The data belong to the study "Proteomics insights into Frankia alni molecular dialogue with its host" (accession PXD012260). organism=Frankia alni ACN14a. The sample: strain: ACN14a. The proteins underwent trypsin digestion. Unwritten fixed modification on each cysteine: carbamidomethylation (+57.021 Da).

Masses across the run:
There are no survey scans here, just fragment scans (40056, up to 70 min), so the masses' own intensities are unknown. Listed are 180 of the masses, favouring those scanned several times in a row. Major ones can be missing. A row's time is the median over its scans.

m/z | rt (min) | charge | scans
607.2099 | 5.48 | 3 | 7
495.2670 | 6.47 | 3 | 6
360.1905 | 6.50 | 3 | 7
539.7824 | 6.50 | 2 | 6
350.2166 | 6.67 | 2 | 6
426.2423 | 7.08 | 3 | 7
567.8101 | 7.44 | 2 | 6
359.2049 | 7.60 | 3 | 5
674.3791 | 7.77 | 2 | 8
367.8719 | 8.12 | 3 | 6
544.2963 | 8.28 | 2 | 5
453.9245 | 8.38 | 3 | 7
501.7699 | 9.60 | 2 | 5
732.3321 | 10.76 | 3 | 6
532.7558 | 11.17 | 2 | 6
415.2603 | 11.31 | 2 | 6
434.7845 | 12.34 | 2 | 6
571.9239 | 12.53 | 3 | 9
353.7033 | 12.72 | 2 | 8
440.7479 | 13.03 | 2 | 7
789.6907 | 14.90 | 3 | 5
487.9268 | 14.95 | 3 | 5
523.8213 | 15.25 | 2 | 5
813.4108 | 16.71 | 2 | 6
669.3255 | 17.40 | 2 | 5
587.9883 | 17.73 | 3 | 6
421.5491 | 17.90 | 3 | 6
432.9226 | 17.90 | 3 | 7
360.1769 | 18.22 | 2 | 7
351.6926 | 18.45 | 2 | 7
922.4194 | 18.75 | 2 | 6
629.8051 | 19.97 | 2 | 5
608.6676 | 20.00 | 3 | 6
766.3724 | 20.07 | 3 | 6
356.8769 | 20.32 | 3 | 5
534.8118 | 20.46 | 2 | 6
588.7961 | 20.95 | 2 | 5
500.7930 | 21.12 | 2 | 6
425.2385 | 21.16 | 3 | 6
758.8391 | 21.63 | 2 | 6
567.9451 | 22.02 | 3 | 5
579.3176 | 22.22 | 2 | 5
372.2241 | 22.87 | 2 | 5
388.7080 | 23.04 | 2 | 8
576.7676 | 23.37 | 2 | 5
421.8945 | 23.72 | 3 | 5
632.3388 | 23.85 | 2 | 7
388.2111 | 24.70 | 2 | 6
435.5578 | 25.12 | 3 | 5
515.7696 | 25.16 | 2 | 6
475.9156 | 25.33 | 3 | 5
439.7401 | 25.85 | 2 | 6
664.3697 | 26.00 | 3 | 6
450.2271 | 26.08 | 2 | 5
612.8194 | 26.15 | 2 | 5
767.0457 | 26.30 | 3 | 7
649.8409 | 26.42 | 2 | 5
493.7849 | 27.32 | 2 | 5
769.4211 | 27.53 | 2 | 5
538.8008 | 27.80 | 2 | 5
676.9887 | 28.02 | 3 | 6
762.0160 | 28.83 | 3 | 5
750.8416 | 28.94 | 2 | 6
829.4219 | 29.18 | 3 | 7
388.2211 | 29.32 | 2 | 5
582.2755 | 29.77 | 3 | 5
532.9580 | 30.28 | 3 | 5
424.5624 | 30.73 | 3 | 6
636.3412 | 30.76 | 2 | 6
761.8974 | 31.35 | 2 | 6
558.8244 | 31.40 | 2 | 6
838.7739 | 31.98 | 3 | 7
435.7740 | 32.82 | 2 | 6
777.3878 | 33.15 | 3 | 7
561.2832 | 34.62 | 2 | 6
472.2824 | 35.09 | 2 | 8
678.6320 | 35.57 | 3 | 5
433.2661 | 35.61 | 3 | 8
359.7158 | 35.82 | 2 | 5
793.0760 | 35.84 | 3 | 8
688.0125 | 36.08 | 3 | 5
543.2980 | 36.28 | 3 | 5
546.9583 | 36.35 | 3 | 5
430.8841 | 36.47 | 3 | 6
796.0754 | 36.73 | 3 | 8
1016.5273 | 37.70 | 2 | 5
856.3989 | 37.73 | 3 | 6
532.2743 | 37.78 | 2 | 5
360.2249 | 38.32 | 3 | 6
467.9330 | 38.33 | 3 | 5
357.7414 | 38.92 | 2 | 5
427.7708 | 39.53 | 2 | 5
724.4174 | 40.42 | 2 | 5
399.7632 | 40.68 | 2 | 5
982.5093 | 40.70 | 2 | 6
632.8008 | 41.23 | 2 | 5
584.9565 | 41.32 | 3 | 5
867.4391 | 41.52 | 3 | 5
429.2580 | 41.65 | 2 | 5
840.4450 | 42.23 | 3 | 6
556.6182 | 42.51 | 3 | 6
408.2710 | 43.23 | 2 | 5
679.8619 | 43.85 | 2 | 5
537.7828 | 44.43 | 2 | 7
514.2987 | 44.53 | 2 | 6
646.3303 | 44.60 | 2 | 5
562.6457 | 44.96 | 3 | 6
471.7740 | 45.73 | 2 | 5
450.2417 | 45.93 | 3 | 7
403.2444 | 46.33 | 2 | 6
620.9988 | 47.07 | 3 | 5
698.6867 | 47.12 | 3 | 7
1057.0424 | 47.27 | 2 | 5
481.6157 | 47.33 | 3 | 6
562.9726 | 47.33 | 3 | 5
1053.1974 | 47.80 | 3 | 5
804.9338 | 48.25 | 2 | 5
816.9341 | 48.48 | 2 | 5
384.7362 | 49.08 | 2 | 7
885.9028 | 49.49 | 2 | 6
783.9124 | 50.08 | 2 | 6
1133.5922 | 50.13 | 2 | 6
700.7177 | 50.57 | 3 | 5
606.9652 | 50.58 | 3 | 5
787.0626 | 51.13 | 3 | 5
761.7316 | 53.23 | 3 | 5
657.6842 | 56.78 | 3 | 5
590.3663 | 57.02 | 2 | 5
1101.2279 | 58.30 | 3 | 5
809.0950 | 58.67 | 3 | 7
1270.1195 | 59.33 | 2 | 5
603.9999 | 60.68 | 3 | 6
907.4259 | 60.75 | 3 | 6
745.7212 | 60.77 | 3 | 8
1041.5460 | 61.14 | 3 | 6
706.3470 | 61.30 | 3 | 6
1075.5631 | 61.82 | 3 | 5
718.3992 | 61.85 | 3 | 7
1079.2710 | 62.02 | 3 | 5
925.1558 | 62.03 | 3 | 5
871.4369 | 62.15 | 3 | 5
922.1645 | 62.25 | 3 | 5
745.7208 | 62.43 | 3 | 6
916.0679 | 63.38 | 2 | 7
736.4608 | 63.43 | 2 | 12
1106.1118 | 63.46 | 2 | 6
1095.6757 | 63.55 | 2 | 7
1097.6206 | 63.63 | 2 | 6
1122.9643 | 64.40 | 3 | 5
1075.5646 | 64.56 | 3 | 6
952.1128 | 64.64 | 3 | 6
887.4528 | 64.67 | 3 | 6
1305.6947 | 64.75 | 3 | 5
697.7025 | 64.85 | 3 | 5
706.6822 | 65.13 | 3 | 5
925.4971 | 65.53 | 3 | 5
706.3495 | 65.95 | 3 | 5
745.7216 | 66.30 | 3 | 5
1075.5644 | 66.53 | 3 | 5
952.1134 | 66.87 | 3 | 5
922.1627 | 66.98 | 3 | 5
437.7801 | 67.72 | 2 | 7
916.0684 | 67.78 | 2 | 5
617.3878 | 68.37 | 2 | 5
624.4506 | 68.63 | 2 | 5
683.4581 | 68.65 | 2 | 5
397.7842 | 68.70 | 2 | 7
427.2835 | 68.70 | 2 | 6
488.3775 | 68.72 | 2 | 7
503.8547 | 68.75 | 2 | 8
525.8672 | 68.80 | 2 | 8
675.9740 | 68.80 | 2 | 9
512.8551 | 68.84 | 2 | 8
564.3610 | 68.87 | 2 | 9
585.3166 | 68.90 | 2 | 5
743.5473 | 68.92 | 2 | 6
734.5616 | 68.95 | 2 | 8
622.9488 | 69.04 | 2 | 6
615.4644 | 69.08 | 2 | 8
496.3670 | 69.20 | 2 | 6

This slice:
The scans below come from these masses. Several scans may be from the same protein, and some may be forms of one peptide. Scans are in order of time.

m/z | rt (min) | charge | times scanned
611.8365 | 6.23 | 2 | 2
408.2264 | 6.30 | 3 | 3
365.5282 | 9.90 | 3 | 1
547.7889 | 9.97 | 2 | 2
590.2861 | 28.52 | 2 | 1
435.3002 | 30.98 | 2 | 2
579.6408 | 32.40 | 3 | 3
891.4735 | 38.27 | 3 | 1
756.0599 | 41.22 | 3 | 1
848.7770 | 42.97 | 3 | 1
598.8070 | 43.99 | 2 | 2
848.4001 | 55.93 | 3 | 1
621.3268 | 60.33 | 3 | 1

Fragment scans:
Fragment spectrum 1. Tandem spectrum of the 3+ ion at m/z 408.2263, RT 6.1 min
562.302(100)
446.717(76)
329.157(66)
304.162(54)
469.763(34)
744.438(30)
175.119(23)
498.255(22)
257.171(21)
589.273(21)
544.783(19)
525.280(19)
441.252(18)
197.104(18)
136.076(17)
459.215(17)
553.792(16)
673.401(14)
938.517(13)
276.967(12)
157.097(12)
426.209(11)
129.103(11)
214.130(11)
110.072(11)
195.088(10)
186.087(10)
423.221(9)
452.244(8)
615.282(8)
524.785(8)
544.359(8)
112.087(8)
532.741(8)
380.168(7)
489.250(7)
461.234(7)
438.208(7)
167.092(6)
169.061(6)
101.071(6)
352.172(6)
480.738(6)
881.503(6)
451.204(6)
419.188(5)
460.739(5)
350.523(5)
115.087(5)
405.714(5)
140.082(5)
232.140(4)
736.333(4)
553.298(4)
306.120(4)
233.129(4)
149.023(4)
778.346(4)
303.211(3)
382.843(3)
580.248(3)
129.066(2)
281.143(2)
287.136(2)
ID: VGQGHAEQLRK (prob. 0.99)
From: Beta-phosphoglucomutase (pgcM, Q0RBC9)
Marked peaks:
303.21	y2
544.36	y4
673.40	y5
744.44	y6
881.50	y7
441.25	y7++
938.52	y8
469.76	y8++
562.30	y10++
157.10	b2
460.74	b9++
524.79	y9-H2O++
525.28	y9-NH3++
553.30	y10-H2O++
553.79	y10-NH3++
129.10	a2
380.17	int GQGH
101.07	Imm-Q
110.07	Imm-H
112.09	Imm-R-NH3
Probably co-isolated: GRDPYGRDER (3+), giving y1 175.12, b2 214.13, y2 304.16, b3 329.16, y3 419.19, b4 426.21, b5 589.27

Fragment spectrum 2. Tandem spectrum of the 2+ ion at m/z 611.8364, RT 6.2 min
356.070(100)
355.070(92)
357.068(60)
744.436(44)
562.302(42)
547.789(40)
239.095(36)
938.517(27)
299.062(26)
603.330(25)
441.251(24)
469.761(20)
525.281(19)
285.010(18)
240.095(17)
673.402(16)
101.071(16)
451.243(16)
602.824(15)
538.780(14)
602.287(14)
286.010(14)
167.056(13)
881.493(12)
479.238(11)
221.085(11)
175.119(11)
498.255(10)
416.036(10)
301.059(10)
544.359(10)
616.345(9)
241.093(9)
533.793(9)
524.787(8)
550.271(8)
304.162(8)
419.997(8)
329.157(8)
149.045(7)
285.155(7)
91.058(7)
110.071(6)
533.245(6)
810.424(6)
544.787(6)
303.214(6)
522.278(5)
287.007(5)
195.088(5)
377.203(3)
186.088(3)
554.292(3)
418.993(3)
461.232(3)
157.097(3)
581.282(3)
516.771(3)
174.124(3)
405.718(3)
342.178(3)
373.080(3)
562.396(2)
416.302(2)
The same neutral mass as scan 1, at another charge and at about the same time. Shared peaks include that scan's y4, y5, y6, y7, y7++, y8, y8++ and y10++.
ID: VGQGHAEQLRK (prob. 0.99)
From: Beta-phosphoglucomutase (pgcM, Q0RBC9)
Marked peaks:
303.21	y2
416.30	y3
544.36	y4
673.40	y5
744.44	y6
881.49	y7
441.25	y7++
938.52	y8
469.76	y8++
533.79	y9++
562.30	y10++
157.10	b2
285.16	b3
342.18	b4
479.24	b5
550.27	b6
538.78	b10++
524.79	y9-H2O++
525.28	y9-NH3++
461.23	b5-H2O
533.25	b6-NH3
451.24	a5
522.28	a6
602.82	prec-H2O++
603.33	prec-NH3++
101.07	Imm-Q
110.07	Imm-H

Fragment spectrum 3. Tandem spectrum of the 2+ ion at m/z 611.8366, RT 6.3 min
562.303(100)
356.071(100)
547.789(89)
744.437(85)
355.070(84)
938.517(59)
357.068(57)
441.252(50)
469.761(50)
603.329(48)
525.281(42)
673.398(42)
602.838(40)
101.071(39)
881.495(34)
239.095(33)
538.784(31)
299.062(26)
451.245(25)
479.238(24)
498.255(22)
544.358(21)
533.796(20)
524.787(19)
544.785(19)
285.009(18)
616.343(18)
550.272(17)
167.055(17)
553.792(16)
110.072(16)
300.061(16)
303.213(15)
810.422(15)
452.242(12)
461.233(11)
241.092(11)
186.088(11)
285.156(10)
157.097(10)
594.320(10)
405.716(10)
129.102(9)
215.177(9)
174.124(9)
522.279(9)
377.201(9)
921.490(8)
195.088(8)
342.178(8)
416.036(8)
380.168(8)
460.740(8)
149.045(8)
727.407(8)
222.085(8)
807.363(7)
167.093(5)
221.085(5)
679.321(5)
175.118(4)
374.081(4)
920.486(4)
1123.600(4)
The same precursor as scan 2 and at about the same time. The peaks in common include that scan's y5, y6, y7, y7++, y8, y8++, y9++ and y10++.
ID: VGQGHAEQLRK (prob. 0.99)
From: Beta-phosphoglucomutase (pgcM, Q0RBC9)
Marked peaks:
303.21	y2
544.36	y4
673.40	y5
744.44	y6
881.50	y7
441.25	y7++
938.52	y8
469.76	y8++
533.80	y9++
1123.60	y10
562.30	y10++
157.10	b2
285.16	b3
342.18	b4
479.24	b5
550.27	b6
679.32	b7
807.36	b8
460.74	b9++
538.78	b10++
727.41	y6-NH3
921.49	y8-NH3
524.79	y9-H2O++
525.28	y9-NH3++
553.79	y10-NH3++
461.23	b5-H2O
129.10	a2
451.25	a5
522.28	a6
602.84	prec-H2O++
603.33	prec-NH3++
167.09	int GH-CO
186.09	int GQ
195.09	int GH
380.17	int GQGH
101.07	Imm-Q
110.07	Imm-H

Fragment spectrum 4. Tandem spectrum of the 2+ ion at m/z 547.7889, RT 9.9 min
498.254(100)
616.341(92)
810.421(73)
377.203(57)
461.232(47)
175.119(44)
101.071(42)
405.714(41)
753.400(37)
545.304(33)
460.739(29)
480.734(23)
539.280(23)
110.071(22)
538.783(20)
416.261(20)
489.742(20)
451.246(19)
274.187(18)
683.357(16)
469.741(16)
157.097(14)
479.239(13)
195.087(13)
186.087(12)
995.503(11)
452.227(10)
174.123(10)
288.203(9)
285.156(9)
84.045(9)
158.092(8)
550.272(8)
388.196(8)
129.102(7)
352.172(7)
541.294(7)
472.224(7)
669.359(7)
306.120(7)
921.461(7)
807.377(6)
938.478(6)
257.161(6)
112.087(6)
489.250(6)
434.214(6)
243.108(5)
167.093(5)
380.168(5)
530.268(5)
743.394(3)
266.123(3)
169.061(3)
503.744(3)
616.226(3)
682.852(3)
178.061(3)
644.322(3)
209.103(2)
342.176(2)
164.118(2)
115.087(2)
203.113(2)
Compared with scan 1, the neutral mass is about 128.09 Da lighter. Shared peaks include that scan's b2. Shifted by that mass: scan 1's y2 to 175.12 (y1 here), y4 to 416.26 (y3 here), y5 to 545.30 (y4 here), y6 to 616.34 (y5 here), y7 to 753.40 (y6 here).
ID: VGQGHAEQLR (prob. 0.99)
From: Beta-phosphoglucomutase (pgcM, Q0RBC9)
Marked peaks:
175.12	y1
288.20	y2
416.26	y3
545.30	y4
616.34	y5
753.40	y6
377.20	y6++
810.42	y7
405.71	y7++
938.48	y8
469.74	y8++
995.50	y9
498.25	y9++
157.10	b2
285.16	b3
342.18	b4
479.24	b5
550.27	b6
807.38	b8
158.09	y1-NH3
921.46	y8-NH3
489.25	y9-H2O++
489.74	y9-NH3++
129.10	a2
257.16	a3
538.78	prec-H2O++
539.28	prec-NH3++
167.09	int GH-CO
186.09	int GQ
195.09	int GH
209.10	int HA
243.11	int GQG
266.12	int GHA
380.17	int GQGH
84.05	Imm-E-H2O
101.07	Imm-Q
110.07	Imm-H
112.09	Imm-R-NH3

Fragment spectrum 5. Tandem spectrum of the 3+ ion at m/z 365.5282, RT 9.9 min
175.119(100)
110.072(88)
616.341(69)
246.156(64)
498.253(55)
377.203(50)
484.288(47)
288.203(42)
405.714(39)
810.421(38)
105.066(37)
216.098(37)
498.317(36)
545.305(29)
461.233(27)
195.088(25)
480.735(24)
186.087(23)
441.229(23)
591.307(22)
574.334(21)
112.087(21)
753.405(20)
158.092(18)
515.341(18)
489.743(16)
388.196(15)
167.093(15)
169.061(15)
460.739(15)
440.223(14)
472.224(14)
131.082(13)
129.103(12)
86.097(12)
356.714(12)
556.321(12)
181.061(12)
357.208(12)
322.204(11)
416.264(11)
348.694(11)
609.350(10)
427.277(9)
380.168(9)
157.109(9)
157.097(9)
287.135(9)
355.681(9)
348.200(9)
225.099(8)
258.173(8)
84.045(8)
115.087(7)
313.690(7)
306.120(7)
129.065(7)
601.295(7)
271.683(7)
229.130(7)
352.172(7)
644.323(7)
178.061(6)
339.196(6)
The same neutral mass as scan 4, at another charge and at about the same time. Recurring here: scan 4's y3, y4, y5, y6, y6++, y7, y7++ and y9++.
ID: VGQGHAEQLR (prob. 0.99)
From: Beta-phosphoglucomutase (pgcM, Q0RBC9)
Marked peaks:
175.12	y1
288.20	y2
416.26	y3
545.31	y4
616.34	y5
753.41	y6
377.20	y6++
810.42	y7
405.71	y7++
498.25	y9++
157.10	b2
460.74	b9++
157.11	y1-H2O
158.09	y1-NH3
489.74	y9-NH3++
129.10	a2
167.09	int GH-CO
186.09	int GQ
195.09	int GH
380.17	int GQGH
84.05	Imm-E-H2O
86.10	Imm-L/I
110.07	Imm-H
112.09	Imm-R-NH3

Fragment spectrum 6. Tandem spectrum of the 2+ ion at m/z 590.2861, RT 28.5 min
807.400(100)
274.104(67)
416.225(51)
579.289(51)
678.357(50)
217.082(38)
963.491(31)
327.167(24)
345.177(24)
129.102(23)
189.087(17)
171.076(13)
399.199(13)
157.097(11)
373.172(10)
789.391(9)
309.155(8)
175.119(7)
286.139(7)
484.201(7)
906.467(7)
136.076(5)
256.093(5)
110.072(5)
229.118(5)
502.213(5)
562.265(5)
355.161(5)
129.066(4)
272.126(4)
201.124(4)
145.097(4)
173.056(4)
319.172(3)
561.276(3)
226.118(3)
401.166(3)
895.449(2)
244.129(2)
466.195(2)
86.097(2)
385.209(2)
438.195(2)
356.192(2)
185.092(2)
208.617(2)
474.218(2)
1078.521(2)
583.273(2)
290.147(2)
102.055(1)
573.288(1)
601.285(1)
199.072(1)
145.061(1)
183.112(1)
ID: TDGVEVYPGSR (prob. 0.99)
From: Beta-phosphoglucomutase (pgcM, Q0RBC9)
Marked peaks:
175.12	y1
319.17	y3
416.23	y4
579.29	y5
290.15	y5++
678.36	y6
807.40	y7
906.47	y8
963.49	y9
1078.52	y10
217.08	b2
274.10	b3
373.17	b4
502.21	b5
601.29	b6
399.20	y4-NH3
561.28	y5-H2O
562.27	y5-NH3
789.39	y7-H2O
199.07	b2-H2O
256.09	b3-H2O
355.16	b4-H2O
484.20	b5-H2O
583.27	b6-H2O
189.09	a2
345.18	a4
474.22	a5
573.29	a6
129.10	int GV-CO
145.06	int GS
157.10	int GV
173.06	int DG
201.12	int VE-CO
229.12	int VE
272.13	int DGV
286.14	int GVE
385.21	int GVEV
401.17	int DGVE
102.06	Imm-E
136.08	Imm-Y

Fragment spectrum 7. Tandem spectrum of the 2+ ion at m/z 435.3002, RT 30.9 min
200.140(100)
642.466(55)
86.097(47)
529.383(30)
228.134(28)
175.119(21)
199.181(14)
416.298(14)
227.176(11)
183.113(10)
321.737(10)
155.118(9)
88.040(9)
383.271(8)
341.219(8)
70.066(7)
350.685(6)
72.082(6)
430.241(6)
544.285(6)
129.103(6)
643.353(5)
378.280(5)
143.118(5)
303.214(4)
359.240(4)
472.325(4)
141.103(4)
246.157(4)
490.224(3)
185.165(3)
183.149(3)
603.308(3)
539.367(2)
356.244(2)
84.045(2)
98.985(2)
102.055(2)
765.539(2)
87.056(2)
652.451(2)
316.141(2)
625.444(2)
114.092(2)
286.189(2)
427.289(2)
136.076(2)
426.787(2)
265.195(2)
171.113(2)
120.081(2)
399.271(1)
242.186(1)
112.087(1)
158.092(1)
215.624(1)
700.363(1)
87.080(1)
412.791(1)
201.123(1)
ID: NILLLKR (prob. 0.99)
From: Beta-phosphoglucomutase (pgcM, Q0RBC9)
Marked peaks:
175.12	y1
303.21	y2
416.30	y3
529.38	y4
265.20	y4++
642.47	y5
321.74	y5++
378.28	y6++
228.13	b2
341.22	b3
158.09	y1-NH3
286.19	y2-NH3
399.27	y3-NH3
625.44	y5-NH3
87.06	a1
200.14	a2
426.79	prec-NH3++
199.18	int IL-CO
227.18	int IL
242.19	int LK
86.10	Imm-L/I
112.09	Imm-R-NH3
427.29	prec-NH3++ M+1

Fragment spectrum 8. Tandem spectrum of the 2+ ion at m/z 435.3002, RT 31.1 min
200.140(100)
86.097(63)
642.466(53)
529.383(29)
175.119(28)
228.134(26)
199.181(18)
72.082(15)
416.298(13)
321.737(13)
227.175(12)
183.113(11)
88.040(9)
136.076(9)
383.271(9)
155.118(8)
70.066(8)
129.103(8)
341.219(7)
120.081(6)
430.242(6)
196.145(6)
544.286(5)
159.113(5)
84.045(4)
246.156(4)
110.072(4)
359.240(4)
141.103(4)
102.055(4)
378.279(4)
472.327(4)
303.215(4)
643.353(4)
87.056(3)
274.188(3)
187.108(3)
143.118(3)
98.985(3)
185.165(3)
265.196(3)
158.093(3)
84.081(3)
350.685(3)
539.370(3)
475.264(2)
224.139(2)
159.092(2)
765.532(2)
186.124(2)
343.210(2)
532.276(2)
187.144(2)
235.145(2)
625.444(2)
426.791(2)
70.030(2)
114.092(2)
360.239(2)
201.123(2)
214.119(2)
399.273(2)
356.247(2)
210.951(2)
Same precursor as scan 7 and at about the same time. Shared peaks include that scan's y1, y2, y3, y4, y4++, y5, y5++ and y6++.
ID: NILLLKR (prob. 0.99)
From: Beta-phosphoglucomutase (pgcM, Q0RBC9)
Marked peaks:
175.12	y1
303.22	y2
416.30	y3
529.38	y4
265.20	y4++
642.47	y5
321.74	y5++
378.28	y6++
228.13	b2
341.22	b3
158.09	y1-NH3
399.27	y3-NH3
625.44	y5-NH3
87.06	a1
200.14	a2
426.79	prec-NH3++
199.18	int IL-CO
227.18	int IL
84.08	Imm-K-NH3
86.10	Imm-L/I

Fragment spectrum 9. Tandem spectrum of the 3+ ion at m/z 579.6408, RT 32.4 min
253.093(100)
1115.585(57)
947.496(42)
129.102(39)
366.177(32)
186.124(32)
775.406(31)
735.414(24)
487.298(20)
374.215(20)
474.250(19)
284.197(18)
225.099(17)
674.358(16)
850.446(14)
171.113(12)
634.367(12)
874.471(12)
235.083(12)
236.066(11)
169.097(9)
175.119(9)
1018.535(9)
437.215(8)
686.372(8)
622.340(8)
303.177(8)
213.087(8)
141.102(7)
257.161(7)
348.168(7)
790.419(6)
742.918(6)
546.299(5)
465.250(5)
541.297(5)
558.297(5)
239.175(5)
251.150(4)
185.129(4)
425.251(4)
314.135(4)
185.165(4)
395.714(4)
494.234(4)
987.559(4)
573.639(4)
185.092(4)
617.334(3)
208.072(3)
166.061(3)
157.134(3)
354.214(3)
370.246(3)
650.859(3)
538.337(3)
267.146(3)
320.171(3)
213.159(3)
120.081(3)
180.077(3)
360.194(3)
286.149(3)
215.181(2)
ID: DHLAGKPAPDTFLAGAR (prob. 0.99)
From: Beta-phosphoglucomutase (pgcM, Q0RBC9)
Marked peaks:
175.12	y1
303.18	y3
374.22	y4
487.30	y5
634.37	y6
735.41	y7
850.45	y8
947.50	y9
474.25	y9++
1018.54	y10
1115.59	y11
558.30	y11++
650.86	y13++
686.37	y14++
742.92	y15++
541.30	y16+++
253.09	b2
366.18	b3
437.22	b4
494.23	b5
360.19	b7++
790.42	b8
395.71	b8++
286.15	y3-NH3
617.33	y6-NH3
465.25	y9-H2O++
235.08	b2-H2O
348.17	b3-H2O
225.10	a2
573.64	prec-H2O+++
141.10	int PA-CO
157.13	int LA-CO
169.10	int PA
185.09	int PD-CO
185.13	int LA
186.12	int GK
213.09	int PD
251.15	int HL
257.16	int AGK
314.14	int PDT
354.21	int AGKP
370.25	int LAGK
120.08	Imm-F

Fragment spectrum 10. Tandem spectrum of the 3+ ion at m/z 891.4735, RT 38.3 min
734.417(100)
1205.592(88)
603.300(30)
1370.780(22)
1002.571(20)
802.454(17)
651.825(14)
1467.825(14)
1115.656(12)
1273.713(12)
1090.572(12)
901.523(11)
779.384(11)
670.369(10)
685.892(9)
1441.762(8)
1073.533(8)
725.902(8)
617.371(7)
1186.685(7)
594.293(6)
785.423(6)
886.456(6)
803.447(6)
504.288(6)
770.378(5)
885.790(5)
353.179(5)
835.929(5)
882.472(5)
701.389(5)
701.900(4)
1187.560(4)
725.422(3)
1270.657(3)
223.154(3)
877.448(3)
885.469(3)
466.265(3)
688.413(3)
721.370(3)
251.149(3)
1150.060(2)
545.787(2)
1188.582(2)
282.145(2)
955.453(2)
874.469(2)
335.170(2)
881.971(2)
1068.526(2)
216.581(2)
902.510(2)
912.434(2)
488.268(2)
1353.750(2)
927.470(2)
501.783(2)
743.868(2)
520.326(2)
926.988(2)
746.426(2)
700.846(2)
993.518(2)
ID: HIRLPEGTADDPPSALTVNALSNRK (prob. 0.99)
From: Beta-phosphoglucomutase (pgcM, Q0RBC9)
Marked peaks:
504.29	y4
617.37	y5
688.41	y6
802.45	y7
901.52	y8
1002.57	y9
501.78	y9++
1115.66	y10
1186.69	y11
1273.71	y12
1370.78	y13
685.89	y13++
1467.83	y14
734.42	y14++
251.15	b2
520.33	b4
746.43	b6
803.45	b7
488.27	b9++
1090.57	b10
545.79	b10++
1205.59	b11
603.30	b11++
651.83	b12++
743.87	b14++
779.38	b15++
835.93	b16++
886.46	b17++
785.42	y7-NH3
1353.75	y13-NH3
725.42	y14-H2O++
725.90	y14-NH3++
1068.53	y21-NH3++
1073.53	b10-NH3
1187.56	b11-H2O
1188.58	b11-NH3
594.29	b11-H2O++
770.38	b15-H2O++
877.45	b17-H2O++
926.99	b18-H2O++
927.47	b18-NH3++
223.15	a2
885.47	prec-H2O+++
885.79	prec-NH3+++
282.15	int PPS
353.18	int PPSA
466.27	int PPSAL

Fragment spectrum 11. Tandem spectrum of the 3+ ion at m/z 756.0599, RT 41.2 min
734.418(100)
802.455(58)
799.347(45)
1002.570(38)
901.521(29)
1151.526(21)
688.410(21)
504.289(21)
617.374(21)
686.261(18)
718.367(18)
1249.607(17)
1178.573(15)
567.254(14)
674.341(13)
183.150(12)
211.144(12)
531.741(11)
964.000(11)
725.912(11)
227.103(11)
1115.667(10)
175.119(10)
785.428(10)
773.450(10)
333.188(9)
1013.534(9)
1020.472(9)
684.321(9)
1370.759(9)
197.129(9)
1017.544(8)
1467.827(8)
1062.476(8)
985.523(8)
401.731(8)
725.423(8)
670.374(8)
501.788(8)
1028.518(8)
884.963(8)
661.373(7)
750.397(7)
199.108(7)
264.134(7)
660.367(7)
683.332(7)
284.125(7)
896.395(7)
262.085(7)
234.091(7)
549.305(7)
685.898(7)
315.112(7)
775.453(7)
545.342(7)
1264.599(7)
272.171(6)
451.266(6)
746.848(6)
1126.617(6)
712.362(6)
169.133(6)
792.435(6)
Against scan 10, the neutral mass is about 406.24 Da lighter. The peaks in common include scan 10's y6, y7, y8, y9, y9++, y13++, y14 and y14++. Moved by the same mass: that scan's b10 to 684.32 (b7 here), b11 to 799.35 (b8 here).
ID: LPEGTADDPPSALTVNALSNRK (prob. 0.99)
From: Beta-phosphoglucomutase (pgcM, Q0RBC9)
Marked peaks:
504.29	y4
617.37	y5
688.41	y6
802.46	y7
401.73	y7++
901.52	y8
451.27	y8++
1002.57	y9
501.79	y9++
685.90	y13++
1467.83	y14
734.42	y14++
884.96	y17++
964.00	y19++
1028.52	y20++
718.37	y21+++
211.14	b2
684.32	b7
799.35	b8
896.40	b9
1151.53	b12
1264.60	b13
785.43	y7-NH3
725.91	y14-NH3++
1062.48	b11-H2O
183.15	a2
199.11	int PE-CO
227.10	int PE
284.13	int PEG

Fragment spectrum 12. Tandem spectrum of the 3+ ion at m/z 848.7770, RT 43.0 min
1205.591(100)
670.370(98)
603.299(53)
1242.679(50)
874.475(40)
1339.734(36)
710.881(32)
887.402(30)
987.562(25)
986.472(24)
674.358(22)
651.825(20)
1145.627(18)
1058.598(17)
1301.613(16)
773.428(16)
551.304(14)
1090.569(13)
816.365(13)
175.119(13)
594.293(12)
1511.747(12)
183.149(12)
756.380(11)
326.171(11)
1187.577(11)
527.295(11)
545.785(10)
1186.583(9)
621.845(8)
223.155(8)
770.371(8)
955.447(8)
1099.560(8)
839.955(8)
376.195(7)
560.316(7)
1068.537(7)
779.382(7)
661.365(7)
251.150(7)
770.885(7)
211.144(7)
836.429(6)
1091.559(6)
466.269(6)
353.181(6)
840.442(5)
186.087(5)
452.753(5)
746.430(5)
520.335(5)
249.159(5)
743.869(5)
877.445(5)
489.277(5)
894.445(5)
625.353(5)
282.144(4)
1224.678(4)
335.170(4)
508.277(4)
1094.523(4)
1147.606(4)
Compared with scan 10, this peptide measures about 128.09 Da lighter. Recurring here: scan 10's b6, b10, b10++, b11, b11++, b12++, b14++ and b15++. Shifted by that mass: that scan's y4 to 376.20 (y3 here), y5 to 489.28 (y4 here), y6 to 560.32 (y5 here), y7 to 674.36 (y6 here), y8 to 773.43 (y7 here).
ID: HIRLPEGTADDPPSALTVNALSNR (prob. 0.99)
From: Beta-phosphoglucomutase (pgcM, Q0RBC9)
Marked peaks:
175.12	y1
376.20	y3
489.28	y4
560.32	y5
674.36	y6
773.43	y7
874.48	y8
987.56	y9
1058.60	y10
1145.63	y11
1242.68	y12
621.85	y12++
1339.73	y13
670.37	y13++
251.15	b2
520.34	b4
746.43	b6
452.75	b8++
1090.57	b10
545.79	b10++
1205.59	b11
603.30	b11++
651.83	b12++
743.87	b14++
779.38	b15++
1224.68	y12-H2O
661.37	y13-H2O++
1187.58	b11-H2O
594.29	b11-H2O++
877.45	b17-H2O++
223.16	a2
183.15	int LP-CO
186.09	int NA
211.14	int LP
282.14	int PPS
353.18	int PPSA
466.27	int PPSAL

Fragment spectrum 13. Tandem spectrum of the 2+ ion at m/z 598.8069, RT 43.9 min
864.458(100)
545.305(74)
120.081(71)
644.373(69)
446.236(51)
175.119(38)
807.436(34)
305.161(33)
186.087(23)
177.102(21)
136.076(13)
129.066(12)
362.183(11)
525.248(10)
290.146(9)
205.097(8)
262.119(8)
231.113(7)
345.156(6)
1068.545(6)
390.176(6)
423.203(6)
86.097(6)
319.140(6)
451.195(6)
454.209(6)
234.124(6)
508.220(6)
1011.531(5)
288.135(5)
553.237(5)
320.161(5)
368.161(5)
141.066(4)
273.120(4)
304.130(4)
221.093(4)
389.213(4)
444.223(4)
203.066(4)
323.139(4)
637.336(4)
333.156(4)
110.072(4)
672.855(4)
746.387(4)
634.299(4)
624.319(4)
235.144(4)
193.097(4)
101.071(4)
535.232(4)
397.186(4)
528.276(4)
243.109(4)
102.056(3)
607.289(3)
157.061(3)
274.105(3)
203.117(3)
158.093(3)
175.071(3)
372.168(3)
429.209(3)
ID: AGGFGYVVGVDR (prob. 0.99)
From: Beta-phosphoglucomutase (pgcM, Q0RBC9)
Marked peaks:
175.12	y1
290.15	y2
389.21	y3
446.24	y4
545.31	y5
644.37	y6
807.44	y7
864.46	y8
1011.53	y9
1068.55	y10
129.07	b2
186.09	b3
333.16	b4
390.18	b5
553.24	b6
273.12	y2-NH3
429.21	y4-NH3
528.28	y5-NH3
372.17	b5-H2O
535.23	b6-H2O
634.30	b7-H2O
101.07	a2
158.09	a3
305.16	a4
362.18	a5
525.25	a6
177.10	int GF-CO
193.10	int GY-CO
205.10	int GF
221.09	int GY
262.12	int GGF
319.14	int GGFG
320.16	int GYV
368.16	int FGY
120.08	Imm-F
136.08	Imm-Y

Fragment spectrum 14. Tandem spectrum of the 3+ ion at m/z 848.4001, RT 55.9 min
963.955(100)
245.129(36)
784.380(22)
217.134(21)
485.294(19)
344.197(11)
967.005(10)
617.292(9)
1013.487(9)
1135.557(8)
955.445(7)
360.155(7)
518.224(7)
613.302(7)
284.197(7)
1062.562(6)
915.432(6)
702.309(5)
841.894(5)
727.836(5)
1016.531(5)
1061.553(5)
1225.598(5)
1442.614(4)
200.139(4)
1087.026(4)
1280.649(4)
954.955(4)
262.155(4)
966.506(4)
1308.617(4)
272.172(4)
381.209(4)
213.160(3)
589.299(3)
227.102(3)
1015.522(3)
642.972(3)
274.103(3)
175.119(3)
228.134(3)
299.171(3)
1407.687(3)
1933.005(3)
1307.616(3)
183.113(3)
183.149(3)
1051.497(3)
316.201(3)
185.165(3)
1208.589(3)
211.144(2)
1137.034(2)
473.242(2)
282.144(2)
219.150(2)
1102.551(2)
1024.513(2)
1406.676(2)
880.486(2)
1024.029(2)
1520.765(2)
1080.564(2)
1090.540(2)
ID: SGEPFVPFDIGGDYAEYVDGRPR (prob. 0.99)
From: Beta-phosphoglucomutase (pgcM, Q0RBC9)
Marked peaks:
175.12	y1
272.17	y2
485.29	y4
1225.60	y10
613.30	y10++
727.84	y13++
784.38	y14++
841.89	y15++
915.43	y16++
963.96	y17++
1013.49	y18++
1087.03	y19++
1135.56	y20++
274.10	b3
518.22	b5
617.29	b6
954.96	y17-H2O++
955.45	y17-NH3++
589.30	a6
217.13	int PF-CO
227.10	int EP
228.13	int IGG
245.13	int PF
344.20	int PFV
360.16	int PFD
473.24	int EPFV

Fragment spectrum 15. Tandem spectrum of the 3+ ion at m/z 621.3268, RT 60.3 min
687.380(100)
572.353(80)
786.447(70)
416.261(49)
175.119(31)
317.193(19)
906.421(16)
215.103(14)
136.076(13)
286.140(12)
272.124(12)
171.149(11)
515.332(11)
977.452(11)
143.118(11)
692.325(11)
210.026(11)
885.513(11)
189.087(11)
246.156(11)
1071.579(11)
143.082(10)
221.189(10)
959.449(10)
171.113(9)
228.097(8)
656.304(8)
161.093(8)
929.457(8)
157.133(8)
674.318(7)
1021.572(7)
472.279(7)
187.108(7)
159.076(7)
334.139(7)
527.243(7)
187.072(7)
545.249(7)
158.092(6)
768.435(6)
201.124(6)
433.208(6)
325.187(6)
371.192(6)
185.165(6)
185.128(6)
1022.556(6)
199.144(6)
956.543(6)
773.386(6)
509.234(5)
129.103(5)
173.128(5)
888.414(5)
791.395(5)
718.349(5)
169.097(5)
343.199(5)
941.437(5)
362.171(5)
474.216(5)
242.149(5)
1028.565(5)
ID: STGLDAFVDAVVDGVVAAR (prob. 0.99)
From: Beta-phosphoglucomutase (pgcM, Q0RBC9)
Marked peaks:
175.12	y1
246.16	y2
317.19	y3
416.26	y4
515.33	y5
572.35	y6
687.38	y7
786.45	y8
885.51	y9
956.54	y10
1071.58	y11
189.09	b2
474.22	b5
545.25	b6
692.33	b7
791.40	b8
906.42	b9
977.45	b10
158.09	y1-NH3
768.44	y8-H2O
228.10	b3-H2O
527.24	b6-H2O
674.32	b7-H2O
773.39	b8-H2O
888.41	b9-H2O
959.45	b10-H2O
161.09	a2
143.08	int AA
143.12	int GL-CO
159.08	int TG
171.11	int GL
171.15	int VV-CO
187.07	int DA
187.11	int VD-CO
199.14	int VV
215.10	int VD
242.15	int VAA
272.12	int VDG
286.14	int GLD
334.14	int DAF
362.17	int FVD
371.19	int VVDG
433.21	int DAFV

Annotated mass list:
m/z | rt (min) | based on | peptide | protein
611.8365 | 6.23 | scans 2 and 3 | VGQGHAEQLRK | pgcM
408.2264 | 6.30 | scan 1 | VGQGHAEQLRK | pgcM
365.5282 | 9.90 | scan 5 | VGQGHAEQLR | pgcM
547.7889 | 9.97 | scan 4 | VGQGHAEQLR | pgcM
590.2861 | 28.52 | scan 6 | TDGVEVYPGSR | pgcM
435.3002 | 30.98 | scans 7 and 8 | NILLLKR | pgcM
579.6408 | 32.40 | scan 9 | DHLAGKPAPDTFLAGAR | pgcM
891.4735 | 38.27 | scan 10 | HIRLPEGTADDPPSALTVNALSNRK | pgcM
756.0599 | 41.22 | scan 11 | LPEGTADDPPSALTVNALSNRK | pgcM
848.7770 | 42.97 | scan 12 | HIRLPEGTADDPPSALTVNALSNR | pgcM
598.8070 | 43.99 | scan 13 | AGGFGYVVGVDR | pgcM
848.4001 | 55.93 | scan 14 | SGEPFVPFDIGGDYAEYVDGRPR | pgcM
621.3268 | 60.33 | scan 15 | STGLDAFVDAVVDGVVAAR | pgcM

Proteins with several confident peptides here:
- Scans 1, 2, 3, 4, 5, 6, 7, 8, 9, 10, 11, 12, 13, 14 and 15: 11 peptides of Beta-phosphoglucomutase (pgcM, Q0RBC9). These scans cover residues 45-67, 79-110, 113-123, 151-186 and 210-232 of its 262 residues.